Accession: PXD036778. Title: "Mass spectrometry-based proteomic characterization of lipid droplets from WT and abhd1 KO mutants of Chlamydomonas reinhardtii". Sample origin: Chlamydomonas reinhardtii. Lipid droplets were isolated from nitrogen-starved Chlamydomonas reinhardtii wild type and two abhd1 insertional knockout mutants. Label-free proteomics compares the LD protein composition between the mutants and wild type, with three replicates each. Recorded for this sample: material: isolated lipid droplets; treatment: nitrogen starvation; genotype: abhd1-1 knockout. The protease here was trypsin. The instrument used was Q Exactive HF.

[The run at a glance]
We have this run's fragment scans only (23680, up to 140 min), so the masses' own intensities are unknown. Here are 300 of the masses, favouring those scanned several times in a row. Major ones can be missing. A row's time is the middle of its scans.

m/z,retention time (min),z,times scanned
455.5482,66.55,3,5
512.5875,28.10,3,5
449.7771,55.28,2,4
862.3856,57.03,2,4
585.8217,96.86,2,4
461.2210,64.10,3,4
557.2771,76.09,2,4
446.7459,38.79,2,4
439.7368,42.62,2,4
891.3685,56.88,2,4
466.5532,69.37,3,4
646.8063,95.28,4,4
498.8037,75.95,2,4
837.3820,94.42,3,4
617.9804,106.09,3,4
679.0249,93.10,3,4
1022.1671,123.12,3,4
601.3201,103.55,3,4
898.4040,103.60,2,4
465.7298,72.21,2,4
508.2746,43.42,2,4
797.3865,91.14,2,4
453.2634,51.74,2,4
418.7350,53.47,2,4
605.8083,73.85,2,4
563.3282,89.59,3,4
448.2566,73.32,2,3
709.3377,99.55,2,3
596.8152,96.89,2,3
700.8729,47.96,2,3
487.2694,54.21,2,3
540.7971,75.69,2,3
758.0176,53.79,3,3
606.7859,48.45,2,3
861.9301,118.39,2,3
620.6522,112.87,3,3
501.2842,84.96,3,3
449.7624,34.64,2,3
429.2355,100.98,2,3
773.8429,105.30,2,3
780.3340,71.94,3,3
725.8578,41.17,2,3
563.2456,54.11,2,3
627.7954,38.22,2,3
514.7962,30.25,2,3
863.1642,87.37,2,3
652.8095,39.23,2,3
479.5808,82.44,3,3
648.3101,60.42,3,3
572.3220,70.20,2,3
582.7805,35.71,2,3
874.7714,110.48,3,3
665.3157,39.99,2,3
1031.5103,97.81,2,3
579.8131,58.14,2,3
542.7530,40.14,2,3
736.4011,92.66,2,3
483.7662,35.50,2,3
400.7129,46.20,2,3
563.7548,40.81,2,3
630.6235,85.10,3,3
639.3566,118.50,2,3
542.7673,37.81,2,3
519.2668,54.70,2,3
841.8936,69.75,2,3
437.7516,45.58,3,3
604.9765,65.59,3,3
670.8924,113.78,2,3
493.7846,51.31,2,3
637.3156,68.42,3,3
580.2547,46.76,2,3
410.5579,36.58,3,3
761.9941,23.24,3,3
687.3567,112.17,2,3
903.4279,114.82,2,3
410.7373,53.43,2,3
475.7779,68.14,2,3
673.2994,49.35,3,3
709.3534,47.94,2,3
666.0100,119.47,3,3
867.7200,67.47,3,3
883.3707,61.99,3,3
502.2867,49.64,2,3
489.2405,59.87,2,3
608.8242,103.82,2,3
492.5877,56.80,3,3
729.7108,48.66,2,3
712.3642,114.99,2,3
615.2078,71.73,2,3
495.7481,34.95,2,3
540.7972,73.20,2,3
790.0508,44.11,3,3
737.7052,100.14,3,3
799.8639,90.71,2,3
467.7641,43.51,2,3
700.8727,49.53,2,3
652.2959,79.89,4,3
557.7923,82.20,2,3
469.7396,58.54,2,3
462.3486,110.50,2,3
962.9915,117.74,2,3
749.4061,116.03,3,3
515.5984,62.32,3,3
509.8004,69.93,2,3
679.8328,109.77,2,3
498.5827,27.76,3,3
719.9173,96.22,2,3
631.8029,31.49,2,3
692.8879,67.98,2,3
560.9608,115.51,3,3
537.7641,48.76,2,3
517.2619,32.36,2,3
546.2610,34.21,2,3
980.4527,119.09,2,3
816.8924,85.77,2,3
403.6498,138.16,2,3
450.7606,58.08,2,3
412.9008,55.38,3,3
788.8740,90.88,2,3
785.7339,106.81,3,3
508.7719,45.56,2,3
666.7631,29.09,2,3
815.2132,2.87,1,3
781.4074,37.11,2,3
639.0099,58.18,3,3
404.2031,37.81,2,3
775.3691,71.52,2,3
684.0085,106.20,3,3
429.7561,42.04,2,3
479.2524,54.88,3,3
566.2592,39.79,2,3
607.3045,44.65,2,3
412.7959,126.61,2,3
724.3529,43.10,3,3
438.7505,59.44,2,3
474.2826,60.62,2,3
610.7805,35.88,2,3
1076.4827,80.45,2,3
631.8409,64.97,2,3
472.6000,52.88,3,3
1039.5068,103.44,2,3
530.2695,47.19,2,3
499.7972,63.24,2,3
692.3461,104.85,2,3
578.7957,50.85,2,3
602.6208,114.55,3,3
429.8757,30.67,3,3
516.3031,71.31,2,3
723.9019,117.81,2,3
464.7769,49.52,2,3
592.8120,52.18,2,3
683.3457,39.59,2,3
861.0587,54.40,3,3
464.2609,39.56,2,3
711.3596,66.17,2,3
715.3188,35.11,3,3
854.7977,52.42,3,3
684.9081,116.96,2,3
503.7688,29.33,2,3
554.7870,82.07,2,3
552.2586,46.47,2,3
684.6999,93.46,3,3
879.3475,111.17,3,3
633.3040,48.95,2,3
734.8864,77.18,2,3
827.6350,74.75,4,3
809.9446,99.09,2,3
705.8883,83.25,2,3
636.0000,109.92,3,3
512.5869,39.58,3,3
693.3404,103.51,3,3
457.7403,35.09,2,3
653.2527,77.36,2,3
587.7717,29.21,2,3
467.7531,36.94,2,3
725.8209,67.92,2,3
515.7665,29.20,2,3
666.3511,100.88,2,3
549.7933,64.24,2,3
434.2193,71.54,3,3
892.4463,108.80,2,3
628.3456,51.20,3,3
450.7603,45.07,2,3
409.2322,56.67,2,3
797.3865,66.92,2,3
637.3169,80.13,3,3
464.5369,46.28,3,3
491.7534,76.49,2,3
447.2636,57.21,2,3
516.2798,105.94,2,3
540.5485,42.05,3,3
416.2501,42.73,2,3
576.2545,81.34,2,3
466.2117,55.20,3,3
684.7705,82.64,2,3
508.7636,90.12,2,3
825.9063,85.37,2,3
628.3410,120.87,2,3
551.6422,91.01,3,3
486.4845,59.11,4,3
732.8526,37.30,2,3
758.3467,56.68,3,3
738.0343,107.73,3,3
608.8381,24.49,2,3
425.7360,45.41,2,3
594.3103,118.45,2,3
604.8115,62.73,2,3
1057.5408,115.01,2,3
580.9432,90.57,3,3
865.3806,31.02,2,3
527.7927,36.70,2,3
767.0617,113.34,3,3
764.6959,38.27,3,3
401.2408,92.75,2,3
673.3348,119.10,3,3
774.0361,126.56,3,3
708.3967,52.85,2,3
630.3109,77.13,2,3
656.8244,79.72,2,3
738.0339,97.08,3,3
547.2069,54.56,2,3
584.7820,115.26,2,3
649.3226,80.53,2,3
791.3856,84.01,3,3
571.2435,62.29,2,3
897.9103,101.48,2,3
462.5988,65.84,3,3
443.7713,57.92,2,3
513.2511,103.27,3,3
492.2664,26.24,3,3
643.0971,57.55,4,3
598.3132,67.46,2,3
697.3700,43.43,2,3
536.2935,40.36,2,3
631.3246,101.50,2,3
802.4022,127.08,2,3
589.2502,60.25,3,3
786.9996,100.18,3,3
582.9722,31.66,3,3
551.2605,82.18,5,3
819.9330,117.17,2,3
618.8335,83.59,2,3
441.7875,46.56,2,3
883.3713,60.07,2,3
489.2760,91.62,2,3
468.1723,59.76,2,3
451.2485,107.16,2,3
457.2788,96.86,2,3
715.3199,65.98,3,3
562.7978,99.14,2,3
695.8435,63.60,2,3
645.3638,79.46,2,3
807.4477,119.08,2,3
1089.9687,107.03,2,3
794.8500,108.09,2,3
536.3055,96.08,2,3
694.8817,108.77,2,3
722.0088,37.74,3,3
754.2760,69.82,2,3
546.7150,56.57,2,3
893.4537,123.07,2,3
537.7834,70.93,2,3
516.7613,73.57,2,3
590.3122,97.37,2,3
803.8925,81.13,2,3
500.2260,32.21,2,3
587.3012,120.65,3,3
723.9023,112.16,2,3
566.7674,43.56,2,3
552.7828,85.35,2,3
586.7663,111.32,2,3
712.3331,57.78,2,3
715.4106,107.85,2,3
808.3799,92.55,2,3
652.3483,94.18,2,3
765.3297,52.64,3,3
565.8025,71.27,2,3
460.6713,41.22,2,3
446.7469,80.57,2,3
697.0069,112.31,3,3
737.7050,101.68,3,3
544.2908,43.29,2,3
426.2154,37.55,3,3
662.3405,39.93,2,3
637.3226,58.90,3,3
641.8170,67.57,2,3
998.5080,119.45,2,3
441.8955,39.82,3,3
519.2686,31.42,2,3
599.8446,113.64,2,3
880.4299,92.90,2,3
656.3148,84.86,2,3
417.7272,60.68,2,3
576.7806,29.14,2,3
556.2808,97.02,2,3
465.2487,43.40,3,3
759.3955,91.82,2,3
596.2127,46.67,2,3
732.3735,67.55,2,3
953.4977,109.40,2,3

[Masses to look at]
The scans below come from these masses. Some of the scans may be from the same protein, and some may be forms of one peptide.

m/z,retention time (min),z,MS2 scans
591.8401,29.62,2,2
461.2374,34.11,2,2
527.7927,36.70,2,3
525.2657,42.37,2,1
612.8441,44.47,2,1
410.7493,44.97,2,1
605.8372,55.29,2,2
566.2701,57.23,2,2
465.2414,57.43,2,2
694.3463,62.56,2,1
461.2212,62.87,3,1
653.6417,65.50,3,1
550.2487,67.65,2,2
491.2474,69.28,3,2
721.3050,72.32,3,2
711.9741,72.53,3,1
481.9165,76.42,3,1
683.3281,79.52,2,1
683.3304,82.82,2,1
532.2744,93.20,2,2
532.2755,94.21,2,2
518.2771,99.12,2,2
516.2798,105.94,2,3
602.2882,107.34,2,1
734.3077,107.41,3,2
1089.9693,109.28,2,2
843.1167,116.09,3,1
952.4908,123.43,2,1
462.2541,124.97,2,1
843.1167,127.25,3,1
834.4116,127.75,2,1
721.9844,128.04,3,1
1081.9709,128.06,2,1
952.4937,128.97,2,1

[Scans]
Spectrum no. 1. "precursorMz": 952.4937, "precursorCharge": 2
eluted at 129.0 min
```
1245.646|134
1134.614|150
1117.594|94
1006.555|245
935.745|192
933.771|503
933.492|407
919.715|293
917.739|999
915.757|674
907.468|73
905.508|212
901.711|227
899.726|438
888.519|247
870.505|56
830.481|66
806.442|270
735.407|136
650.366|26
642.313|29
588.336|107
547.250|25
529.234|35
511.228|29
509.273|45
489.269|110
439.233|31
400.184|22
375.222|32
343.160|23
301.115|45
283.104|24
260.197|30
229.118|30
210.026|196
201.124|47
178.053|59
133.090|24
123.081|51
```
Ions assigned:
260.197 y2
375.222 y3
489.269 y4
588.336 y5
735.407 y6
806.442 y7
905.508 y8
1006.555 y9
1134.614 y10
229.118 b2
343.160 b3
400.184 b4
529.234 b5
642.313 b6
1117.594 y10-NH3
1245.646 y11-NH3
201.124 a2
301.115 int NGQ(deam)
Candidates: {"DLNGQ(deam)LQQTVAFVNDLK": 0.80, "DLN(deam)GQLQQTVAFVNDLK": 0.05}
Source protein: Uncharacterized protein (CHLRE_09g398700v5, A0A2K3DCZ6)

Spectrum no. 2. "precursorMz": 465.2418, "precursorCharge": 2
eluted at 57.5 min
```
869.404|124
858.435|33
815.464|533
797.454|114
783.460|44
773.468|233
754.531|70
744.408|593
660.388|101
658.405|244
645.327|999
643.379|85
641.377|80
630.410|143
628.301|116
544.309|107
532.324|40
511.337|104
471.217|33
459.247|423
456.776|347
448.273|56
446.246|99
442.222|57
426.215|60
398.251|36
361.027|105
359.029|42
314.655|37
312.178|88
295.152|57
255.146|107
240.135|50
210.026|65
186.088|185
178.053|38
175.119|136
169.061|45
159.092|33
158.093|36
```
Ions assigned:
175.119 y1
312.178 y2
459.247 y3
645.327 y4
858.435 y6
186.088 b2
295.152 y2-NH3
442.222 y3-NH3
628.301 y4-NH3
314.655 y4-NH3++
169.061 b2-NH3
158.093 a2
471.217 int WFH
159.092 Imm-W
Candidates: {"ANVWFHR": 0.99}
Source protein: Uncharacterized protein (CHLRE_09g398700v5, A0A2K3DCZ6)

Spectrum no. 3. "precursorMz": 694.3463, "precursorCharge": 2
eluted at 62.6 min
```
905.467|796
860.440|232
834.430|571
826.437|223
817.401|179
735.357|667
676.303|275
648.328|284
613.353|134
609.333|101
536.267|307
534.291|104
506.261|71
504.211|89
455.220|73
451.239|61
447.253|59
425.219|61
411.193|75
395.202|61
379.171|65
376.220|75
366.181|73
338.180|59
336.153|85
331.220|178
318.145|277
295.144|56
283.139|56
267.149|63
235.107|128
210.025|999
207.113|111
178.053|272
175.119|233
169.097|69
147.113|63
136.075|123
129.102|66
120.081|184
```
Ions assigned:
147.113 y1
376.220 y3
447.253 y4
534.291 y5
648.328 y6
735.357 y7
834.430 y8
905.467 y9
336.153 b3
129.102 y1-H2O
817.401 y8-NH3
318.145 b3-H2O
267.149 int FF-CO
295.144 int FF
366.181 int FFA
120.081 Imm-F
Candidates: {"STFFAVSNSATQK": 0.98}
Source protein: Uncharacterized protein (CHLRE_09g398700v5, A0A2K3DCZ6)

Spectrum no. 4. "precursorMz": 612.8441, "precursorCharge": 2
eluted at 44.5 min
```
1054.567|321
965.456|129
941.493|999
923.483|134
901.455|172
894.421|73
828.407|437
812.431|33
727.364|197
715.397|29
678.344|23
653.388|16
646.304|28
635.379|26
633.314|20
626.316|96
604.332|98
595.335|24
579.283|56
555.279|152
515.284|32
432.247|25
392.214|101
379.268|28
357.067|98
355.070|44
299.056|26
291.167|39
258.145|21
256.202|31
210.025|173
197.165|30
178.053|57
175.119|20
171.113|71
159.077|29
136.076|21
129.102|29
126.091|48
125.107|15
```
Ions assigned:
291.167 y3
392.214 y4
555.279 y5
626.316 y6
727.364 y7
828.407 y8
941.493 y9
171.113 b1
129.102 y1-H2O
923.483 y9-H2O
379.268 b3-H2O
653.388 b6-NH3
256.202 a2
604.332 parent-NH3++
159.077 int TG
136.076 Imm-Y
Candidates: {"(ac)-KILTTAYTGSK": 0.85, "K(ac)ILTTAYTGSK": 0.05}
The site of the modification is ambiguous.
Source protein: Uncharacterized protein (CHLRE_09g398700v5, A0A2K3DCZ6)

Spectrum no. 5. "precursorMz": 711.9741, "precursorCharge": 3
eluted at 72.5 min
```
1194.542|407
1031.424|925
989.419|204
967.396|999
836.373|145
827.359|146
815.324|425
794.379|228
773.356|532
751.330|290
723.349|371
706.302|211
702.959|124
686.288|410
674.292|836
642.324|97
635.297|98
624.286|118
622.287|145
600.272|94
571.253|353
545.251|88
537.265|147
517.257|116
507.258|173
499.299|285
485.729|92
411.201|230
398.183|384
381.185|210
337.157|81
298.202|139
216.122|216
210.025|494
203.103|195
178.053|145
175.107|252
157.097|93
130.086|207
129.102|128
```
Ions assigned:
381.185 y3
571.253 y4
686.288 y5
815.324 y6
203.103 b2
600.272 b5
129.102 y1-H2O
130.086 y1-NH3
507.258 y4-CH4SO
622.287 y5-CH4SO
751.330 y6-CH4SO
967.396 y8-CH4SO
827.359 y13-H2O++
175.107 a2
706.302 parent-NH3+++
398.183 int PYH
545.251 int PYHF
674.292 int PYHFE
Candidates: {"TTPYHFEVQSEEDW(kyn)M(ox)SK": 0.40, "other": 0.60}
Source protein: Uncharacterized protein (CHLRE_09g398700v5, A0A2K3DCZ6), if the peptide is right

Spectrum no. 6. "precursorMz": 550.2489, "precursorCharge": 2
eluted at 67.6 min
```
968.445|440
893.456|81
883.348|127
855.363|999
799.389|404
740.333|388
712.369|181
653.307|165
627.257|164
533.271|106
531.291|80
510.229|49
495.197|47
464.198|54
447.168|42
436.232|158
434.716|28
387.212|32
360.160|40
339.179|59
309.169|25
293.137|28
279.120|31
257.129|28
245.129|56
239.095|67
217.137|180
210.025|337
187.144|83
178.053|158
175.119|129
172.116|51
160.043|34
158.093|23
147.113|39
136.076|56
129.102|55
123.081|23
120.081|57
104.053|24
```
Ions assigned:
175.119 y1
464.198 y3
627.257 y4
740.333 y5
855.363 y6
968.445 y7
245.129 b2
360.160 b3
158.093 y1-NH3
447.168 y3-NH3
217.137 a2
104.053 Imm-M
136.076 Imm-Y
Candidates: {"MLDLYC(cam)ER": 0.99}
Source protein: Uncharacterized protein (CHLRE_09g398700v5, A0A2K3DCZ6)

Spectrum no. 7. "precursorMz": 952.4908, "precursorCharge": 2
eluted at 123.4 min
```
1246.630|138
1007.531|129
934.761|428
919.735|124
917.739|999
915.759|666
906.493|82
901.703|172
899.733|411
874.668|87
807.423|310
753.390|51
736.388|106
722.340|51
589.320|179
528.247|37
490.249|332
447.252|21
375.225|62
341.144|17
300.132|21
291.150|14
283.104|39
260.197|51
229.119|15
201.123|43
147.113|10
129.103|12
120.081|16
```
Ions assigned:
147.113 y1
260.197 y2
375.225 y3
490.249 y4
589.320 y5
736.388 y6
807.423 y7
906.493 y8
1007.531 y9
229.119 b2
528.247 b5
129.103 y1-H2O
1246.630 y11-NH3
201.123 a2
300.132 int NGQ
120.081 Imm-F
Candidates: {"DLNGQLQQTVAFVN(deam)DLK": 0.99}
Source protein: Uncharacterized protein (CHLRE_09g398700v5, A0A2K3DCZ6)

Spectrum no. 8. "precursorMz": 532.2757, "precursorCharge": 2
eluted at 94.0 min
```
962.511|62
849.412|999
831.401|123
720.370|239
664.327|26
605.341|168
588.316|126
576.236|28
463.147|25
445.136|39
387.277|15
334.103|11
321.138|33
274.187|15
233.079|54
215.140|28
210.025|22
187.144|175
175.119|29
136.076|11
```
Ions assigned:
175.119 y1
274.187 y2
387.277 y3
605.341 y4
720.370 y5
849.412 y6
215.140 b2
588.316 y4-NH3
831.401 y6-H2O
187.144 a2
334.103 int DW(diox)
445.136 int EDW(diox)-H2O
463.147 int EDW(diox)
576.236 int LEDW(diox)
Candidates: {"TLEDW(diox)LVR": 0.90}
Source protein: Uncharacterized protein (CHLRE_09g398700v5, A0A2K3DCZ6)

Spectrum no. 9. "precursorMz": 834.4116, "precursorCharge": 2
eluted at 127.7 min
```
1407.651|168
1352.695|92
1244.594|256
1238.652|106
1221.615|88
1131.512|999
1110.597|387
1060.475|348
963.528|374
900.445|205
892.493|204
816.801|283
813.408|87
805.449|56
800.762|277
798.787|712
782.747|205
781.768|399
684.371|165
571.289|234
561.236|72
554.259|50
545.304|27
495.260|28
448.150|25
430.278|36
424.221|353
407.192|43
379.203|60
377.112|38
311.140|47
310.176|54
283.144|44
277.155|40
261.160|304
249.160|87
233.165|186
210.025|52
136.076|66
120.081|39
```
Ions assigned:
310.176 y2
571.289 y4
684.371 y5
813.408 y6
900.445 y7
1060.475 y8
1131.512 y9
1407.651 y11
261.160 b2
424.221 b3
1244.594 b10
407.192 y3-NH3
554.259 y4-NH3
233.165 a2
249.160 int YI-CO
277.155 int YI
283.144 int FY-CO
311.140 int FY
377.112 int C(cam)SE
448.150 int AC(cam)SE
495.260 int FYIA
120.081 Imm-F
136.076 Imm-Y
Candidates: {"IFYIAC(cam)SELFNYK": 0.99}
Source protein: Uncharacterized protein (CHLRE_09g398700v5, A0A2K3DCZ6)

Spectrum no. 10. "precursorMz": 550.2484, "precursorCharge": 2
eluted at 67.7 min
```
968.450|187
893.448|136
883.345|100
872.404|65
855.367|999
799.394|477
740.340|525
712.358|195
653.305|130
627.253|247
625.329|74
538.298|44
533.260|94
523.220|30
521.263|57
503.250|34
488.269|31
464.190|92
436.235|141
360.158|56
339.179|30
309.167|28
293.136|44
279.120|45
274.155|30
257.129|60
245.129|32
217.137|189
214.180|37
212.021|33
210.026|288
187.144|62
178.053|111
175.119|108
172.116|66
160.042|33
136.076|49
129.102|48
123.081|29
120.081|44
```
The same precursor as scan 6 and at about the same time. Shared peaks include that scan's b2, b3, y1, y3, y4, y5, y6 and y7.
Ions assigned:
175.119 y1
464.190 y3
627.253 y4
740.340 y5
855.367 y6
968.450 y7
245.129 b2
360.158 b3
217.137 a2
136.076 Imm-Y
Candidates: {"MLDLYC(cam)ER": 0.99}
Source protein: Uncharacterized protein (CHLRE_09g398700v5, A0A2K3DCZ6)

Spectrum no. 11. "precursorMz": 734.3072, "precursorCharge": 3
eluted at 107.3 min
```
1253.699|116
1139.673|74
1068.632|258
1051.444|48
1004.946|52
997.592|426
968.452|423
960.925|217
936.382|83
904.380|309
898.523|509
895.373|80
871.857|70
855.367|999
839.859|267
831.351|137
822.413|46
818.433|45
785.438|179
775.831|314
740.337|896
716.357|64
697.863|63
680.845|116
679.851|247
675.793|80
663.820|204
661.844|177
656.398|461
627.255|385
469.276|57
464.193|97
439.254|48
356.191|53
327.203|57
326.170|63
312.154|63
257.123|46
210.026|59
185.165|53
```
Ions assigned:
464.193 y3
627.255 y4
740.337 y5
855.367 y6
968.452 y7
871.857 y13++
936.382 y14++
839.859 y13-CH4SO++
904.380 y14-CH4SO++
312.154 b3-H2O
Candidates: {"ESLEQAEYNM(ox)LDLYC(cam)ER and a sodium ion in place of a proton (+21.982 Da), position not fixed by the fragments": 0.40, "other": 0.60}
Source protein: Uncharacterized protein (CHLRE_09g398700v5, A0A2K3DCZ6), if the peptide is right

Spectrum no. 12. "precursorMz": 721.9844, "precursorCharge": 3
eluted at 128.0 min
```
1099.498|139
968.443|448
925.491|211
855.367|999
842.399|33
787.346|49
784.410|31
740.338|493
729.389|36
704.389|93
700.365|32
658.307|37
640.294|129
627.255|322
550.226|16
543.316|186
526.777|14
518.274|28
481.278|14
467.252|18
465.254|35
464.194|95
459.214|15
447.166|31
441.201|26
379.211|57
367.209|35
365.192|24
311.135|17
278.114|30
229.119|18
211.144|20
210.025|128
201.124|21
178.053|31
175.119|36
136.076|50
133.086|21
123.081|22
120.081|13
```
Ions assigned:
175.119 y1
464.194 y3
627.255 y4
740.338 y5
855.367 y6
968.443 y7
1099.498 y8
459.214 b4
658.307 b6
787.346 b7
447.166 y3-NH3
441.201 b4-H2O
640.294 b6-H2O
201.124 int SL
229.119 int LD
278.114 int YN
136.076 Imm-Y
Candidates: {"ESLEQAEYNMLDLYC(cam)ER via the M+1 peak": 0.99}
Source protein: Uncharacterized protein (CHLRE_09g398700v5, A0A2K3DCZ6)

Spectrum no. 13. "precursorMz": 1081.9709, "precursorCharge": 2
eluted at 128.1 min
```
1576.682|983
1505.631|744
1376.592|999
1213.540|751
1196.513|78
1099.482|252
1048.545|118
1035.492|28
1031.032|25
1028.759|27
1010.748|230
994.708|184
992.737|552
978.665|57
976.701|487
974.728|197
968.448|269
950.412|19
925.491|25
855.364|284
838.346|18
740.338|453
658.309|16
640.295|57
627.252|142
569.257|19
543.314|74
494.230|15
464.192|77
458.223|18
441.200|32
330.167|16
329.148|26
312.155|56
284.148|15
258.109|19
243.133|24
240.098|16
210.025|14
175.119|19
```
Against scan 6, the neutral mass is about 1063.44 Da heavier. Recurring here: that scan's y1, y3, y4, y5, y6 and y7.
Ions assigned:
175.119 y1
464.192 y3
627.252 y4
740.338 y5
855.364 y6
968.448 y7
1099.482 y8
1213.540 y9
1376.592 y10
1505.631 y11
1576.682 y12
330.167 b3
658.309 b6
950.412 b8
838.346 y6-NH3
1196.513 y9-NH3
312.155 b3-H2O
441.200 b4-H2O
569.257 b5-H2O
640.295 b6-H2O
240.098 int EQ-H2O
243.133 int LE
258.109 int EQ
329.148 int EQA
458.223 int SLEQ
Candidates: {"ESLEQAEYNMLDLYC(cam)ER": 0.98}
Source protein: Uncharacterized protein (CHLRE_09g398700v5, A0A2K3DCZ6)

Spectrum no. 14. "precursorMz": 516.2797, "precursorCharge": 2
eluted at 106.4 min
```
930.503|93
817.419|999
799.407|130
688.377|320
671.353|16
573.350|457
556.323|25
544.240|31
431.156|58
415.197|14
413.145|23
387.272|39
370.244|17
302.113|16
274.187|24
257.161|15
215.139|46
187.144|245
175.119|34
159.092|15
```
Relative to scan 8, this peptide measures about 31.99 Da lighter. The peaks in common include that scan's b2, y1, y2 and y3. Moved by the same mass: scan 8's y4 to 573.350, y5 to 688.377, y6 to 817.419.
Ions assigned:
175.119 y1
274.187 y2
387.272 y3
573.350 y4
688.377 y5
817.419 y6
930.503 y7
215.139 b2
257.161 y2-NH3
370.244 y3-NH3
556.323 y4-NH3
671.353 y5-NH3
799.407 y6-H2O
187.144 a2
302.113 int DW
413.145 int EDW-H2O
415.197 int DWL
431.156 int EDW
544.240 int LEDW
159.092 Imm-W
Candidates: {"TLEDWLVR": 0.99}
Source protein: Uncharacterized protein (CHLRE_09g398700v5, A0A2K3DCZ6)

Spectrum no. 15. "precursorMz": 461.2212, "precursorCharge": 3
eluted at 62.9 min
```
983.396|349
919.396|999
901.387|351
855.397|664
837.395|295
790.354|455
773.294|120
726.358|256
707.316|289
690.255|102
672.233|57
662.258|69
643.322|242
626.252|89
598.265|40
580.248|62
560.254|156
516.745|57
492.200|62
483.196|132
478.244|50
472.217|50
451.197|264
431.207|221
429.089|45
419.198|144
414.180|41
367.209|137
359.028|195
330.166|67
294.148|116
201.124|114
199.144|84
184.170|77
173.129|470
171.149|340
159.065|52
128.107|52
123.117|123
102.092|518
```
Ions assigned:
294.148 y2
431.207 y3
560.254 y4
707.316 y5
983.396 y7
492.200 y7++
199.144 b2
367.209 y3-CH4SO
414.180 y3-NH3
643.322 y5-CH4SO
790.354 y6-CH4SO
919.396 y7-CH4SO
483.196 y7-H2O++
171.149 a2
330.166 int SIE
Candidates: {"VVSIEM(ox)FEHM(ox)K": 0.99}
Source protein: Uncharacterized protein (CHLRE_09g398700v5, A0A2K3DCZ6)

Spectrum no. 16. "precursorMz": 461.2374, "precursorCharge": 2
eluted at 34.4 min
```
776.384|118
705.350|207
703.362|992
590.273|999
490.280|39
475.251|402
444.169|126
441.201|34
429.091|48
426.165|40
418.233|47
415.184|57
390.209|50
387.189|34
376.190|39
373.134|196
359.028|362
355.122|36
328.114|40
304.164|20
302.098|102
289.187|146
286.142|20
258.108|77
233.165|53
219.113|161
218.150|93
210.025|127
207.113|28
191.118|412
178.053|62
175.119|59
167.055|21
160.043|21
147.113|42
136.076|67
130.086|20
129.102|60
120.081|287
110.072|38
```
Ions assigned:
147.113 y1
218.150 y2
289.187 y3
418.233 y4
475.251 y5
590.273 y6
703.362 y7
219.113 b2
129.102 y1-H2O
130.086 y1-NH3
191.118 a2
258.108 int GEA
286.142 int IDG
302.098 int DGE
373.134 int DGEA
415.184 int IDGE
120.081 Imm-F
Candidates: {"AFIDGEAAK": 0.99}
Source protein: Uncharacterized protein (CHLRE_09g398700v5, A0A2K3DCZ6)

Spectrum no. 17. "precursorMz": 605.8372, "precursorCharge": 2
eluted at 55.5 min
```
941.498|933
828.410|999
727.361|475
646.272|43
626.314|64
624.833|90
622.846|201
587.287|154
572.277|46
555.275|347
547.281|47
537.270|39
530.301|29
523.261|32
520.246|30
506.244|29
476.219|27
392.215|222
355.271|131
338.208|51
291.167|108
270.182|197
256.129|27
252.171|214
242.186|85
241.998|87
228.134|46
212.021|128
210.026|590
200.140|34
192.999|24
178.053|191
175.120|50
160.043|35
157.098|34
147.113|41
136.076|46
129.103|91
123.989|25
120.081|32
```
Against scan 4, the neutral mass is about 14.01 Da lighter. Recurring here: scan 4's y3, y4, y5, y6, y7, y8 and y9.
Ions assigned:
147.113 y1
291.167 y3
392.215 y4
555.275 y5
626.314 y6
727.361 y7
828.410 y8
941.498 y9
270.182 b2
537.270 y5-H2O
252.171 b2-H2O
129.103 a1
242.186 a2
355.271 a3
136.076 Imm-Y
Candidates: {"K(fo)ILTTAYTGSK": 0.80, "(fo)-KILTTAYTGSK": 0.10}
The site of the modification is ambiguous.
Source protein: Uncharacterized protein (CHLRE_09g398700v5, A0A2K3DCZ6)

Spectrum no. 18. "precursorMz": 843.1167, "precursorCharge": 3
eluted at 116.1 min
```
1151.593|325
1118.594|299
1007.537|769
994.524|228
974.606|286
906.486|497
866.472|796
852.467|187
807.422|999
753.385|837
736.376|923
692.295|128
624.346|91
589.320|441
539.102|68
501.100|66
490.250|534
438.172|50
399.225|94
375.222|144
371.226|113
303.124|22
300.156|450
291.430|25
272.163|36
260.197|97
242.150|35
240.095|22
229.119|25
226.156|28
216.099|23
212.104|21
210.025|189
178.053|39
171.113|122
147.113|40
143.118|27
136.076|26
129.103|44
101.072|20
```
Against scan 7, the neutral mass is about 623.36 Da heavier. Recurring here: that scan's y2, y3, y4, y5, y6, y7, y8 and y9. Shifted by that mass: that scan's b2 to 852.467 (b8 here), b5 to 1151.593 (b11 here).
Ions assigned:
147.113 y1
260.197 y2
375.222 y3
490.250 y4
589.320 y5
736.376 y6
807.422 y7
906.486 y8
1007.537 y9
171.113 b2
300.156 b3
399.225 b4
852.467 b8
1151.593 b11
129.103 y1-H2O
1118.594 y10-NH3
624.346 b12-NH3++
143.118 a2
272.163 a3
371.226 a4
226.156 int PK
229.119 int EV
242.150 int QL
101.072 Imm-Q
Candidates: {"VAEVPKDLNGQLQQTVAFVN(deam)DLK": 0.99}
Source protein: Uncharacterized protein (CHLRE_09g398700v5, A0A2K3DCZ6)

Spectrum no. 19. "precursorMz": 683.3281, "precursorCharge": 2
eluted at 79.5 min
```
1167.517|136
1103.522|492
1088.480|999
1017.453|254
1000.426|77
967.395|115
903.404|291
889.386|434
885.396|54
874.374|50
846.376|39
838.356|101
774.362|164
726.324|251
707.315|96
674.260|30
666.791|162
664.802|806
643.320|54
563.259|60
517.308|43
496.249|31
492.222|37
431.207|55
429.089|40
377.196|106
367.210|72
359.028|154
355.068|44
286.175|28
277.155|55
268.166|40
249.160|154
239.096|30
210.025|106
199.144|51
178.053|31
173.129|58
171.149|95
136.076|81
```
Compared with scan 15, this peptide measures about 16.00 Da lighter. Recurring here: scan 15's b2, y3 and y5. Shifted by that mass: that scan's y7 to 967.395.
Ions assigned:
431.207 y3
707.315 y5
838.356 y6
967.395 y7
1167.517 y9
199.144 b2
286.175 b3
367.210 y3-CH4SO
496.249 y4-CH4SO
643.320 y5-CH4SO
774.362 y6-CH4SO
903.404 y7-CH4SO
1103.522 y9-CH4SO
268.166 b3-H2O
171.149 a2
Candidates: {"VVSIEMFEHM(ox)K": 0.90}
Source protein: Uncharacterized protein (CHLRE_09g398700v5, A0A2K3DCZ6)

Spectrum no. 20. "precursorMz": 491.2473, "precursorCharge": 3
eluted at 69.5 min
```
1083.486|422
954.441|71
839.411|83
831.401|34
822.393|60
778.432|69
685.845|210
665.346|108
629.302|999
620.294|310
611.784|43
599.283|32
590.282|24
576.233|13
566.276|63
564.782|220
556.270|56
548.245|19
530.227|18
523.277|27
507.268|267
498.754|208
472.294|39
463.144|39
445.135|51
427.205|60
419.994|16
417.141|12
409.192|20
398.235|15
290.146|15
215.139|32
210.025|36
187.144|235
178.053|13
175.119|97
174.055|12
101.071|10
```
Ions assigned:
175.119 y1
290.146 y2
427.205 y3
398.235 y6++
507.268 y7++
564.782 y8++
629.302 y9++
685.845 y10++
215.139 b2
409.192 y3-H2O
566.276 y4-NH3
665.346 y5-NH3
778.432 y6-NH3
498.754 y7-NH3++
556.270 y8-NH3++
620.294 y9-H2O++
187.144 a2
445.135 int EDW(diox)-H2O
463.144 int EDW(diox)
576.233 int LEDW(diox)
Candidates: {"TLEDW(diox)LVRHDR": 0.90}
Source protein: Uncharacterized protein (CHLRE_09g398700v5, A0A2K3DCZ6)

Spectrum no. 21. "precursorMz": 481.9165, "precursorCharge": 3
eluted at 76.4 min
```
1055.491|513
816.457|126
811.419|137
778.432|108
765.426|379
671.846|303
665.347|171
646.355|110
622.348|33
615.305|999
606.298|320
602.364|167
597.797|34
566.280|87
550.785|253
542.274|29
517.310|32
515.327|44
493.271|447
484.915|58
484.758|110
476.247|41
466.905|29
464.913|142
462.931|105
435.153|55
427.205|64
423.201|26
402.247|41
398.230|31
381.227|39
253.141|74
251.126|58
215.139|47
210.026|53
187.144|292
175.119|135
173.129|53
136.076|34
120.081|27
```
Against scan 20, the neutral mass is about 27.99 Da lighter. Shared peaks include that scan's b2, y1, y3 and y6++. Shifted by that mass, divided by the ion's charge: that scan's y7++ to 493.271, y8++ to 550.785, y9++ to 615.305, y10++ to 671.846.
Ions assigned:
175.119 y1
427.205 y3
398.230 y6++
493.271 y7++
550.785 y8++
615.305 y9++
671.846 y10++
215.139 b2
566.280 y4-NH3
665.347 y5-NH3
778.432 y6-NH3
484.758 y7-NH3++
542.274 y8-NH3++
606.298 y9-H2O++
187.144 a2
435.153 int EDW(kyn)
Candidates: {"TLEDW(kyn)LVRHDR": 0.90}
Source protein: Uncharacterized protein (CHLRE_09g398700v5, A0A2K3DCZ6)

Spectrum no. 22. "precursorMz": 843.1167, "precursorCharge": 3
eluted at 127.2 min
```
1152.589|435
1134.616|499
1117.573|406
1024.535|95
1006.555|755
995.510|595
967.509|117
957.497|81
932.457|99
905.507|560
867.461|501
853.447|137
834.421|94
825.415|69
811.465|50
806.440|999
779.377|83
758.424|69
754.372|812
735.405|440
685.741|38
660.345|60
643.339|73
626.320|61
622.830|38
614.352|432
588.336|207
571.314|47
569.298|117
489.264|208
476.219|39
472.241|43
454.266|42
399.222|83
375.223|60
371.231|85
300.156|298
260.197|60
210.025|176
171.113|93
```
Same precursor as scan 18, but 11 min later. A modification may sit on another residue here, which would move the fragments between the two sites. Recurring here: that scan's b2, b3, b4, y2 and y3.
Ions assigned:
260.197 y2
375.223 y3
489.264 y4
588.336 y5
735.405 y6
806.440 y7
905.507 y8
1006.555 y9
1134.616 y10
171.113 b2
300.156 b3
399.222 b4
967.509 b9
1024.535 b10
1152.589 b11
472.241 y4-NH3
571.314 y5-NH3
622.830 y11-H2O++
371.231 a4
454.266 int EVPK
Candidates: {"VAEVPKDLN(deam)GQLQQTVAFVNDLK": 0.90}
Source protein: Uncharacterized protein (CHLRE_09g398700v5, A0A2K3DCZ6)

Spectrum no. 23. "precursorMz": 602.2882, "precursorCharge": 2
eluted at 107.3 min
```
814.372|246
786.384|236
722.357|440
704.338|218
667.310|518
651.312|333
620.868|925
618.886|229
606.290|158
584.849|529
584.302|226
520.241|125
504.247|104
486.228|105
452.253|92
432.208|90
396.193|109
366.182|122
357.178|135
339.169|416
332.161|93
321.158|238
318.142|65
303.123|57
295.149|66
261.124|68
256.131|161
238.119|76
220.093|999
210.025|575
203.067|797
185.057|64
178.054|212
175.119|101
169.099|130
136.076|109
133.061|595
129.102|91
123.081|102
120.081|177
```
Ions assigned:
133.061 y1
220.093 y2
261.124 b2
332.161 b3
520.241 b5
667.310 b6
814.372 b7
203.067 y2-NH3
786.384 a7
238.119 int PAS-H2O
256.131 int PAS
357.178 int PAST
366.182 int FFA
396.193 int TFF
504.247 int PASTF
651.312 int PASTFF
120.081 Imm-F
136.076 Imm-Y
Candidates: {"YPASTFFAVSN": 0.99}
Source protein: Uncharacterized protein (CHLRE_09g398700v5, A0A2K3DCZ6)

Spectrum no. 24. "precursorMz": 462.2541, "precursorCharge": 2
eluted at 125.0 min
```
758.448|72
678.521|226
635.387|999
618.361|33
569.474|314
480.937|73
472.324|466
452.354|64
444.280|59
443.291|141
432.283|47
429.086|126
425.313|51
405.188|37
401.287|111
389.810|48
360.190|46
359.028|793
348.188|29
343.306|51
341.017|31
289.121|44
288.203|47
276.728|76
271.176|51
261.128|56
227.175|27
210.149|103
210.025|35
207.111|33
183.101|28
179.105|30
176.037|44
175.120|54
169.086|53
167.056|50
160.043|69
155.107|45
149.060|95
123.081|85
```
Ions assigned:
175.120 y1
288.203 y2
401.287 y3
472.324 y4
635.387 y5
176.037 b1
289.121 b2
271.176 y2-NH3
618.361 y5-NH3
261.128 a2
Candidates: {"(fo)-M(ox)IYALLR": 0.90}
Source protein: Uncharacterized protein (CHLRE_09g398700v5, A0A2K3DCZ6)

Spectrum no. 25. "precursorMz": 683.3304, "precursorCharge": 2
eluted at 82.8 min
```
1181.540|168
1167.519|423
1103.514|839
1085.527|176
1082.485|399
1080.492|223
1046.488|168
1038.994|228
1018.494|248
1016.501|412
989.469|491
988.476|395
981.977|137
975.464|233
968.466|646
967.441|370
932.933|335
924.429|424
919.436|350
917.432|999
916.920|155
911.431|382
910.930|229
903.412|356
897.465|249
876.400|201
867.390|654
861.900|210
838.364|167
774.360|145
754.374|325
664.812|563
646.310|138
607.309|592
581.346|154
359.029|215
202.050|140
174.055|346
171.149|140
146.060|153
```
Ions assigned:
838.364 y6
1080.492 y8
1167.519 y9
774.360 y6-CH4SO
1103.514 y9-CH4SO
171.149 a2
Candidates: {"VVSIEM(ox)FEHMK": 0.60, "VVSIEMFEHM(ox)K": 0.30}
The site of the modification is ambiguous.
Source protein: Uncharacterized protein (CHLRE_09g398700v5, A0A2K3DCZ6)

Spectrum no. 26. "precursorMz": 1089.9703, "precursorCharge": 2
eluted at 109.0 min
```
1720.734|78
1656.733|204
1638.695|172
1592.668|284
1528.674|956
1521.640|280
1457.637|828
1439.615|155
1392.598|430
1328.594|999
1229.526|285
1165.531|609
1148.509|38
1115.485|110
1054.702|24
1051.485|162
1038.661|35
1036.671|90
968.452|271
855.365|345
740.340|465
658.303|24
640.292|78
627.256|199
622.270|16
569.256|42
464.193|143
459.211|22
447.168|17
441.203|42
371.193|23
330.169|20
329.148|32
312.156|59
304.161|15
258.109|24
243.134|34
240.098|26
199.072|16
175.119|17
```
Against scan 13, the neutral mass is about 16.00 Da heavier. Shared peaks include that scan's b3, b6, y1, y3, y4, y5, y6 and y7. Shifted by that mass: that scan's y8 to 1115.485, y9 to 1229.526, y10 to 1392.598, y11 to 1521.640, y12 to 1592.668.
Ions assigned:
175.119 y1
304.161 y2
464.193 y3
627.256 y4
740.340 y5
855.365 y6
968.452 y7
1115.485 y8
1229.526 y9
1392.598 y10
1521.640 y11
1592.668 y12
1720.734 y13
330.169 b3
459.211 b4
658.303 b6
1439.615 b12
447.168 y3-NH3
1051.485 y8-CH4SO
1165.531 y9-CH4SO
1328.594 y10-CH4SO
1457.637 y11-CH4SO
1528.674 y12-CH4SO
1656.733 y13-CH4SO
199.072 b2-H2O
312.156 b3-H2O
441.203 b4-H2O
569.256 b5-H2O
640.292 b6-H2O
240.098 int EQ-H2O
243.134 int LE
258.109 int EQ
329.148 int EQA
371.193 int LEQ
Candidates: {"ESLEQAEYNM(ox)LDLYC(cam)ER": 0.99}
Source protein: Uncharacterized protein (CHLRE_09g398700v5, A0A2K3DCZ6)

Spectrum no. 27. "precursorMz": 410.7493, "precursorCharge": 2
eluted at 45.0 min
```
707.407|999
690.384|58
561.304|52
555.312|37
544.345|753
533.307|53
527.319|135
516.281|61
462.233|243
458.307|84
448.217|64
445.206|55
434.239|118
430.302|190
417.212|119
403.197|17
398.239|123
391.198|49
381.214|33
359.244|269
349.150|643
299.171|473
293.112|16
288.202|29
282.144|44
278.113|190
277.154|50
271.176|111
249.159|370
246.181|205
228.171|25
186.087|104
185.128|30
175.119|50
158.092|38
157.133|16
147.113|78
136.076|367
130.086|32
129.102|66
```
Ions assigned:
147.113 y1
246.181 y2
430.302 y4
544.345 y5
707.407 y6
277.154 b2
391.198 b3
462.233 b4
129.102 y1-H2O
130.086 y1-NH3
228.171 y2-H2O
527.319 y5-NH3
690.384 y6-NH3
445.206 b4-NH3
249.159 a2
434.239 a4
157.133 int AL-CO
158.092 int NA-CO
185.128 int AL
186.087 int NA
278.113 int YN
299.171 int NAL
349.150 int YNA
398.239 int NALV
136.076 Imm-Y
Candidates: {"LYNALVK": 0.99}
Source protein: Uncharacterized protein (CHLRE_09g398700v5, A0A2K3DCZ6)

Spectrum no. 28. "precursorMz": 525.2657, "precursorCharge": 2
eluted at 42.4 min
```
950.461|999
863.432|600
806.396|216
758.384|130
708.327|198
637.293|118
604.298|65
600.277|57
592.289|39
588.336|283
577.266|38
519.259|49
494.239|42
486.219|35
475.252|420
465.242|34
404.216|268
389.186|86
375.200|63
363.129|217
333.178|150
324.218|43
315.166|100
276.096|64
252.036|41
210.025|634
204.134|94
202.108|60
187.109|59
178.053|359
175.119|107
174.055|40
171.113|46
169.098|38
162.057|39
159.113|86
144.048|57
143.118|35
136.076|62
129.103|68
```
Ions assigned:
204.134 y2
333.178 y3
404.216 y4
475.252 y5
588.336 y6
806.396 y7
863.432 y8
950.461 y9
187.109 b2
129.103 y1-H2O
315.166 y3-H2O
169.098 b2-H2O
159.113 a2
276.096 int GW(diox)
363.129 int SGW(diox)
389.186 int GW(diox)L
Candidates: {"VSGW(diox)LAAEGK": 0.90}
Source protein: Uncharacterized protein (CHLRE_09g398700v5, A0A2K3DCZ6)

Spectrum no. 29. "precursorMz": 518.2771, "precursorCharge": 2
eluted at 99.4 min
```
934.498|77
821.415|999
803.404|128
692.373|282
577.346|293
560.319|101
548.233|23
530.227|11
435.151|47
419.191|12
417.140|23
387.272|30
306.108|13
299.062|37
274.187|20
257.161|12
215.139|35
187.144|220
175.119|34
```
Relative to scan 14, the neutral mass is about 3.99 Da heavier. Shared peaks include that scan's b2, y1, y2 and y3. Moved by the same mass: scan 14's y4 to 577.346, y5 to 692.373, y6 to 821.415, y7 to 934.498.
Ions assigned:
175.119 y1
274.187 y2
387.272 y3
577.346 y4
692.373 y5
821.415 y6
934.498 y7
215.139 b2
257.161 y2-NH3
560.319 y4-NH3
803.404 y6-H2O
187.144 a2
306.108 int DW(kyn)
417.140 int EDW(kyn)-H2O
419.191 int DW(kyn)L
435.151 int EDW(kyn)
548.233 int LEDW(kyn)
Candidates: {"TLEDW(kyn)LVR": 0.90}
Source protein: Uncharacterized protein (CHLRE_09g398700v5, A0A2K3DCZ6)

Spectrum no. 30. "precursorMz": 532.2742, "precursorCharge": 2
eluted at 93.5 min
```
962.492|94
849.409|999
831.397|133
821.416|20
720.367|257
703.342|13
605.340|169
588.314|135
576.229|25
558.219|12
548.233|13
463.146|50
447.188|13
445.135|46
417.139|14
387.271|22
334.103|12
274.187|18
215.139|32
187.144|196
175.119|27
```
The same precursor as scan 8. Recurring here: scan 8's b2, y1, y2, y3, y4, y5 and y6.
Ions assigned:
175.119 y1
274.187 y2
387.271 y3
605.340 y4
720.367 y5
849.409 y6
962.492 y7
215.139 b2
588.314 y4-NH3
703.342 y5-NH3
831.397 y6-H2O
187.144 a2
334.103 int DW(diox)
445.135 int EDW(diox)-H2O
447.188 int DW(diox)L
463.146 int EDW(diox)
576.229 int LEDW(diox)
Candidates: {"TLEDW(diox)LVR": 0.90}
Source protein: Uncharacterized protein (CHLRE_09g398700v5, A0A2K3DCZ6)

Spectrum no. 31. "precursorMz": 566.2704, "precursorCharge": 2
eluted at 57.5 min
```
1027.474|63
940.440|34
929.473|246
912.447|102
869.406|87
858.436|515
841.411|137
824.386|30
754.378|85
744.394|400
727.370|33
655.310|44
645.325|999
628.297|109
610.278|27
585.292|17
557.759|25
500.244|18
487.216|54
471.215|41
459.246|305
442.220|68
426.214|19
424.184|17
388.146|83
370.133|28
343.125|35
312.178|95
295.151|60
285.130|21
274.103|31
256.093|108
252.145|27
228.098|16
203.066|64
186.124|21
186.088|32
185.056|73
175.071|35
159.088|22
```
Against scan 2, this peptide measures about 202.06 Da heavier. Recurring here: that scan's y2, y3, y4 and y6. Moved by the same mass: that scan's b2 to 388.146 (b4 here).
Ions assigned:
312.178 y2
459.246 y3
645.325 y4
744.394 y5
858.436 y6
929.473 y7
203.066 b2
274.103 b3
388.146 b4
487.216 b5
295.151 y2-NH3
442.220 y3-NH3
628.297 y4-NH3
727.370 y5-NH3
841.411 y6-NH3
912.447 y7-NH3
500.244 y8-NH3++
185.056 b2-H2O
256.093 b3-H2O
370.133 b4-H2O
175.071 a2
557.759 parent-NH3++
186.088 int AN
471.215 int WFH
Candidates: {"DSANVWFHR": 0.99}
Source protein: Uncharacterized protein (CHLRE_09g398700v5, A0A2K3DCZ6)

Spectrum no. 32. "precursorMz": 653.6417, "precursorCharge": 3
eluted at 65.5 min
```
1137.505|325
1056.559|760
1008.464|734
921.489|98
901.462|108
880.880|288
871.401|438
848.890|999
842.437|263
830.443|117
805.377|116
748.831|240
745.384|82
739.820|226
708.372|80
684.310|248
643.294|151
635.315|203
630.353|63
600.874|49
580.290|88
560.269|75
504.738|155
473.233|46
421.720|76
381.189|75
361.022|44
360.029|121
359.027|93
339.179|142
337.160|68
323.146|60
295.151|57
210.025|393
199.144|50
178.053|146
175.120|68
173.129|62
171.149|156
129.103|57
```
Against scan 15, the neutral mass is about 577.26 Da heavier. The peaks in common include scan 15's b2. Shifted by that mass: scan 15's y2 to 871.401 (y6 here), y3 to 1008.464 (y7 here), y4 to 1137.505 (y8 here).
Ions assigned:
175.120 y1
580.290 y4
708.372 y5
871.401 y6
1008.464 y7
504.738 y7++
1137.505 y8
880.880 y13++
199.144 b2
848.890 y13-CH4SO++
171.149 a2
Candidates: {"VVSIEM(ox)FEHM(diox)KNYQR": 0.90}
Source protein: Uncharacterized protein (CHLRE_09g398700v5, A0A2K3DCZ6)

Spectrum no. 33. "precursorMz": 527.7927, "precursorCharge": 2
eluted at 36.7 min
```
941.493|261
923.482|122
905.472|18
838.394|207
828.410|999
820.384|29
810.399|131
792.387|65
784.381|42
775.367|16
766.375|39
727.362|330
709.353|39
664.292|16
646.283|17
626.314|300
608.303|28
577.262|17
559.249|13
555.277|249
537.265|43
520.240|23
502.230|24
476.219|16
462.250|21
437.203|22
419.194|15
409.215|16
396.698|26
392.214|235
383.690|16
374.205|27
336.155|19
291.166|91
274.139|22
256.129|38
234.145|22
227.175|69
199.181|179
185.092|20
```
Compared with scan 4, the neutral mass is about 170.10 Da lighter. Recurring here: that scan's y3, y4, y5, y6, y7, y8 and y9.
Ions assigned:
234.145 y2
291.166 y3
392.214 y4
555.277 y5
626.314 y6
727.362 y7
828.410 y8
941.493 y9
227.175 b2
274.139 y3-NH3
374.205 y4-H2O
537.265 y5-H2O
608.303 y6-H2O
709.353 y7-H2O
810.399 y8-H2O
923.482 y9-H2O
462.250 y9-H2O++
199.181 a2
336.155 int TAY
437.203 int TTAY
Candidates: {"ILTTAYTGSK": 0.99}
Source protein: Uncharacterized protein (CHLRE_09g398700v5, A0A2K3DCZ6)

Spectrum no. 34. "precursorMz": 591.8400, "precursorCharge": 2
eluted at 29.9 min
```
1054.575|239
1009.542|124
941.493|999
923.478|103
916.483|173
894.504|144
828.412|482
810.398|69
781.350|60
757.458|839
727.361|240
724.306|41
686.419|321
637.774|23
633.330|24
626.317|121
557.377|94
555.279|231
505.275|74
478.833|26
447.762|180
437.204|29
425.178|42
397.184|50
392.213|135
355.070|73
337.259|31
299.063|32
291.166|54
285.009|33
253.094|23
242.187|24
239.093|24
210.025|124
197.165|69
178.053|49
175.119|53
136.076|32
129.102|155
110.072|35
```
Compared with scan 4, the neutral mass is about 42.01 Da lighter. Recurring here: that scan's y3, y4, y5, y6, y7, y8 and y9.
Ions assigned:
291.166 y3
392.213 y4
555.279 y5
626.317 y6
727.361 y7
828.412 y8
941.493 y9
1054.575 y10
242.187 b2
129.102 y1-H2O
810.398 y8-H2O
923.478 y9-H2O
337.259 b3-H2O
437.204 int TTAY
136.076 Imm-Y
Candidates: {"KILTTAYTGSK": 0.99}
Source protein: Uncharacterized protein (CHLRE_09g398700v5, A0A2K3DCZ6)

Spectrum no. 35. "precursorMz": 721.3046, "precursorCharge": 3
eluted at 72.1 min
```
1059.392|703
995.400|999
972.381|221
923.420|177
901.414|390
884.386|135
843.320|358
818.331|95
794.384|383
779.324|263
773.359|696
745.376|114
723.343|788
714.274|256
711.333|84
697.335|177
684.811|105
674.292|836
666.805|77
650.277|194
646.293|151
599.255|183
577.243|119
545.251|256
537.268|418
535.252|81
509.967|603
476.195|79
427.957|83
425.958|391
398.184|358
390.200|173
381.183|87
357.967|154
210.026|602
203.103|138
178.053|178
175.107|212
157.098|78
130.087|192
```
Ions assigned:
381.183 y3
599.255 y4
714.274 y5
843.320 y6
1059.392 y8
203.103 b2
130.087 y1-NH3
535.252 y4-CH4SO
650.277 y5-CH4SO
779.324 y6-CH4SO
995.400 y8-CH4SO
175.107 a2
Candidates: {"TTPYHFEVQSEEDW(diox)M(ox)SK": 0.40, "other": 0.60}
Source protein: Uncharacterized protein (CHLRE_09g398700v5, A0A2K3DCZ6), if the peptide is right

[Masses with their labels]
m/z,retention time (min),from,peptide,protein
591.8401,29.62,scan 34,KILTTAYTGSK,Uncharacterized protein (A0A2K3DCZ6)
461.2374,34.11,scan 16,AFIDGEAAK,Uncharacterized protein (A0A2K3DCZ6)
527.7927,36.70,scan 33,ILTTAYTGSK,Uncharacterized protein (A0A2K3DCZ6)
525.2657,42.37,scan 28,VSGW(diox)LAAEGK,Uncharacterized protein (A0A2K3DCZ6)
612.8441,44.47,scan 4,(ac)-KILTTAYTGSK (site uncertain),Uncharacterized protein (A0A2K3DCZ6)
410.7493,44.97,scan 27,LYNALVK,Uncharacterized protein (A0A2K3DCZ6)
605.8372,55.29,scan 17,K(fo)ILTTAYTGSK (site uncertain),Uncharacterized protein (A0A2K3DCZ6)
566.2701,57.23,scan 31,DSANVWFHR,Uncharacterized protein (A0A2K3DCZ6)
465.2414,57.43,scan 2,ANVWFHR,Uncharacterized protein (A0A2K3DCZ6)
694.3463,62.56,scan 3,STFFAVSNSATQK,Uncharacterized protein (A0A2K3DCZ6)
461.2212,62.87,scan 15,VVSIEM(ox)FEHM(ox)K,Uncharacterized protein (A0A2K3DCZ6)
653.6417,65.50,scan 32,VVSIEM(ox)FEHM(diox)KNYQR,Uncharacterized protein (A0A2K3DCZ6)
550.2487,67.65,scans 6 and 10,MLDLYC(cam)ER,Uncharacterized protein (A0A2K3DCZ6)
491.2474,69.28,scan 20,TLEDW(diox)LVRHDR,Uncharacterized protein (A0A2K3DCZ6)
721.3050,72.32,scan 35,TTPYHFEVQSEEDW(diox)M(ox)SK (only a guess),"Uncharacterized protein (A0A2K3DCZ6), if the peptide is right"
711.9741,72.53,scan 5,TTPYHFEVQSEEDW(kyn)M(ox)SK (only a guess),"Uncharacterized protein (A0A2K3DCZ6), if the peptide is right"
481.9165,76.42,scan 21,TLEDW(kyn)LVRHDR,Uncharacterized protein (A0A2K3DCZ6)
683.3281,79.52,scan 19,VVSIEMFEHM(ox)K,Uncharacterized protein (A0A2K3DCZ6)
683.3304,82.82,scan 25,VVSIEM(ox)FEHMK (site uncertain),Uncharacterized protein (A0A2K3DCZ6)
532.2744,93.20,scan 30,TLEDW(diox)LVR,Uncharacterized protein (A0A2K3DCZ6)
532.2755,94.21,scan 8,TLEDW(diox)LVR,Uncharacterized protein (A0A2K3DCZ6)
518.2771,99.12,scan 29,TLEDW(kyn)LVR,Uncharacterized protein (A0A2K3DCZ6)
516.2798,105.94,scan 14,TLEDWLVR,Uncharacterized protein (A0A2K3DCZ6)
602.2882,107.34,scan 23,YPASTFFAVSN,Uncharacterized protein (A0A2K3DCZ6)
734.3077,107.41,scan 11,"ESLEQAEYNM(ox)LDLYC(cam)ER and a sodium ion in place of a proton (+21.982 Da), position not fixed by the fragments (only a guess)","Uncharacterized protein (A0A2K3DCZ6), if the peptide is right"
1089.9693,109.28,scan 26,ESLEQAEYNM(ox)LDLYC(cam)ER,Uncharacterized protein (A0A2K3DCZ6)
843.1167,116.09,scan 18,VAEVPKDLNGQLQQTVAFVN(deam)DLK,Uncharacterized protein (A0A2K3DCZ6)
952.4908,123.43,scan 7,DLNGQLQQTVAFVN(deam)DLK,Uncharacterized protein (A0A2K3DCZ6)
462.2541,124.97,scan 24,(fo)-M(ox)IYALLR,Uncharacterized protein (A0A2K3DCZ6)
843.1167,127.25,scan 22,VAEVPKDLN(deam)GQLQQTVAFVNDLK,Uncharacterized protein (A0A2K3DCZ6)
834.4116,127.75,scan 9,IFYIAC(cam)SELFNYK,Uncharacterized protein (A0A2K3DCZ6)
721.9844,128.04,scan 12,ESLEQAEYNMLDLYC(cam)ER via the M+1 peak,Uncharacterized protein (A0A2K3DCZ6)
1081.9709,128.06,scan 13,ESLEQAEYNMLDLYC(cam)ER,Uncharacterized protein (A0A2K3DCZ6)
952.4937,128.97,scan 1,DLNGQ(deam)LQQTVAFVNDLK (uncertain),Uncharacterized protein (A0A2K3DCZ6)

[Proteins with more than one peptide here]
- Scans 1, 2, 3, 4, 6, 7, 8, 9, 10, 12, 13, 14, 15, 16, 17, 18, 19, 20, 21, 22, 23, 24, 25, 26, 27, 28, 29, 30, 31, 32, 33 and 34: 19 peptides of Uncharacterized protein (CHLRE_09g398700v5, A0A2K3DCZ6). These scans cover residues 1-7, 18-24, 52-74, 117-133, 160-184, 212-226, 231-240, 303-313, 320-339 and 342-354 of its 370 residues. Scans 5, 11 and 35 may belong here too.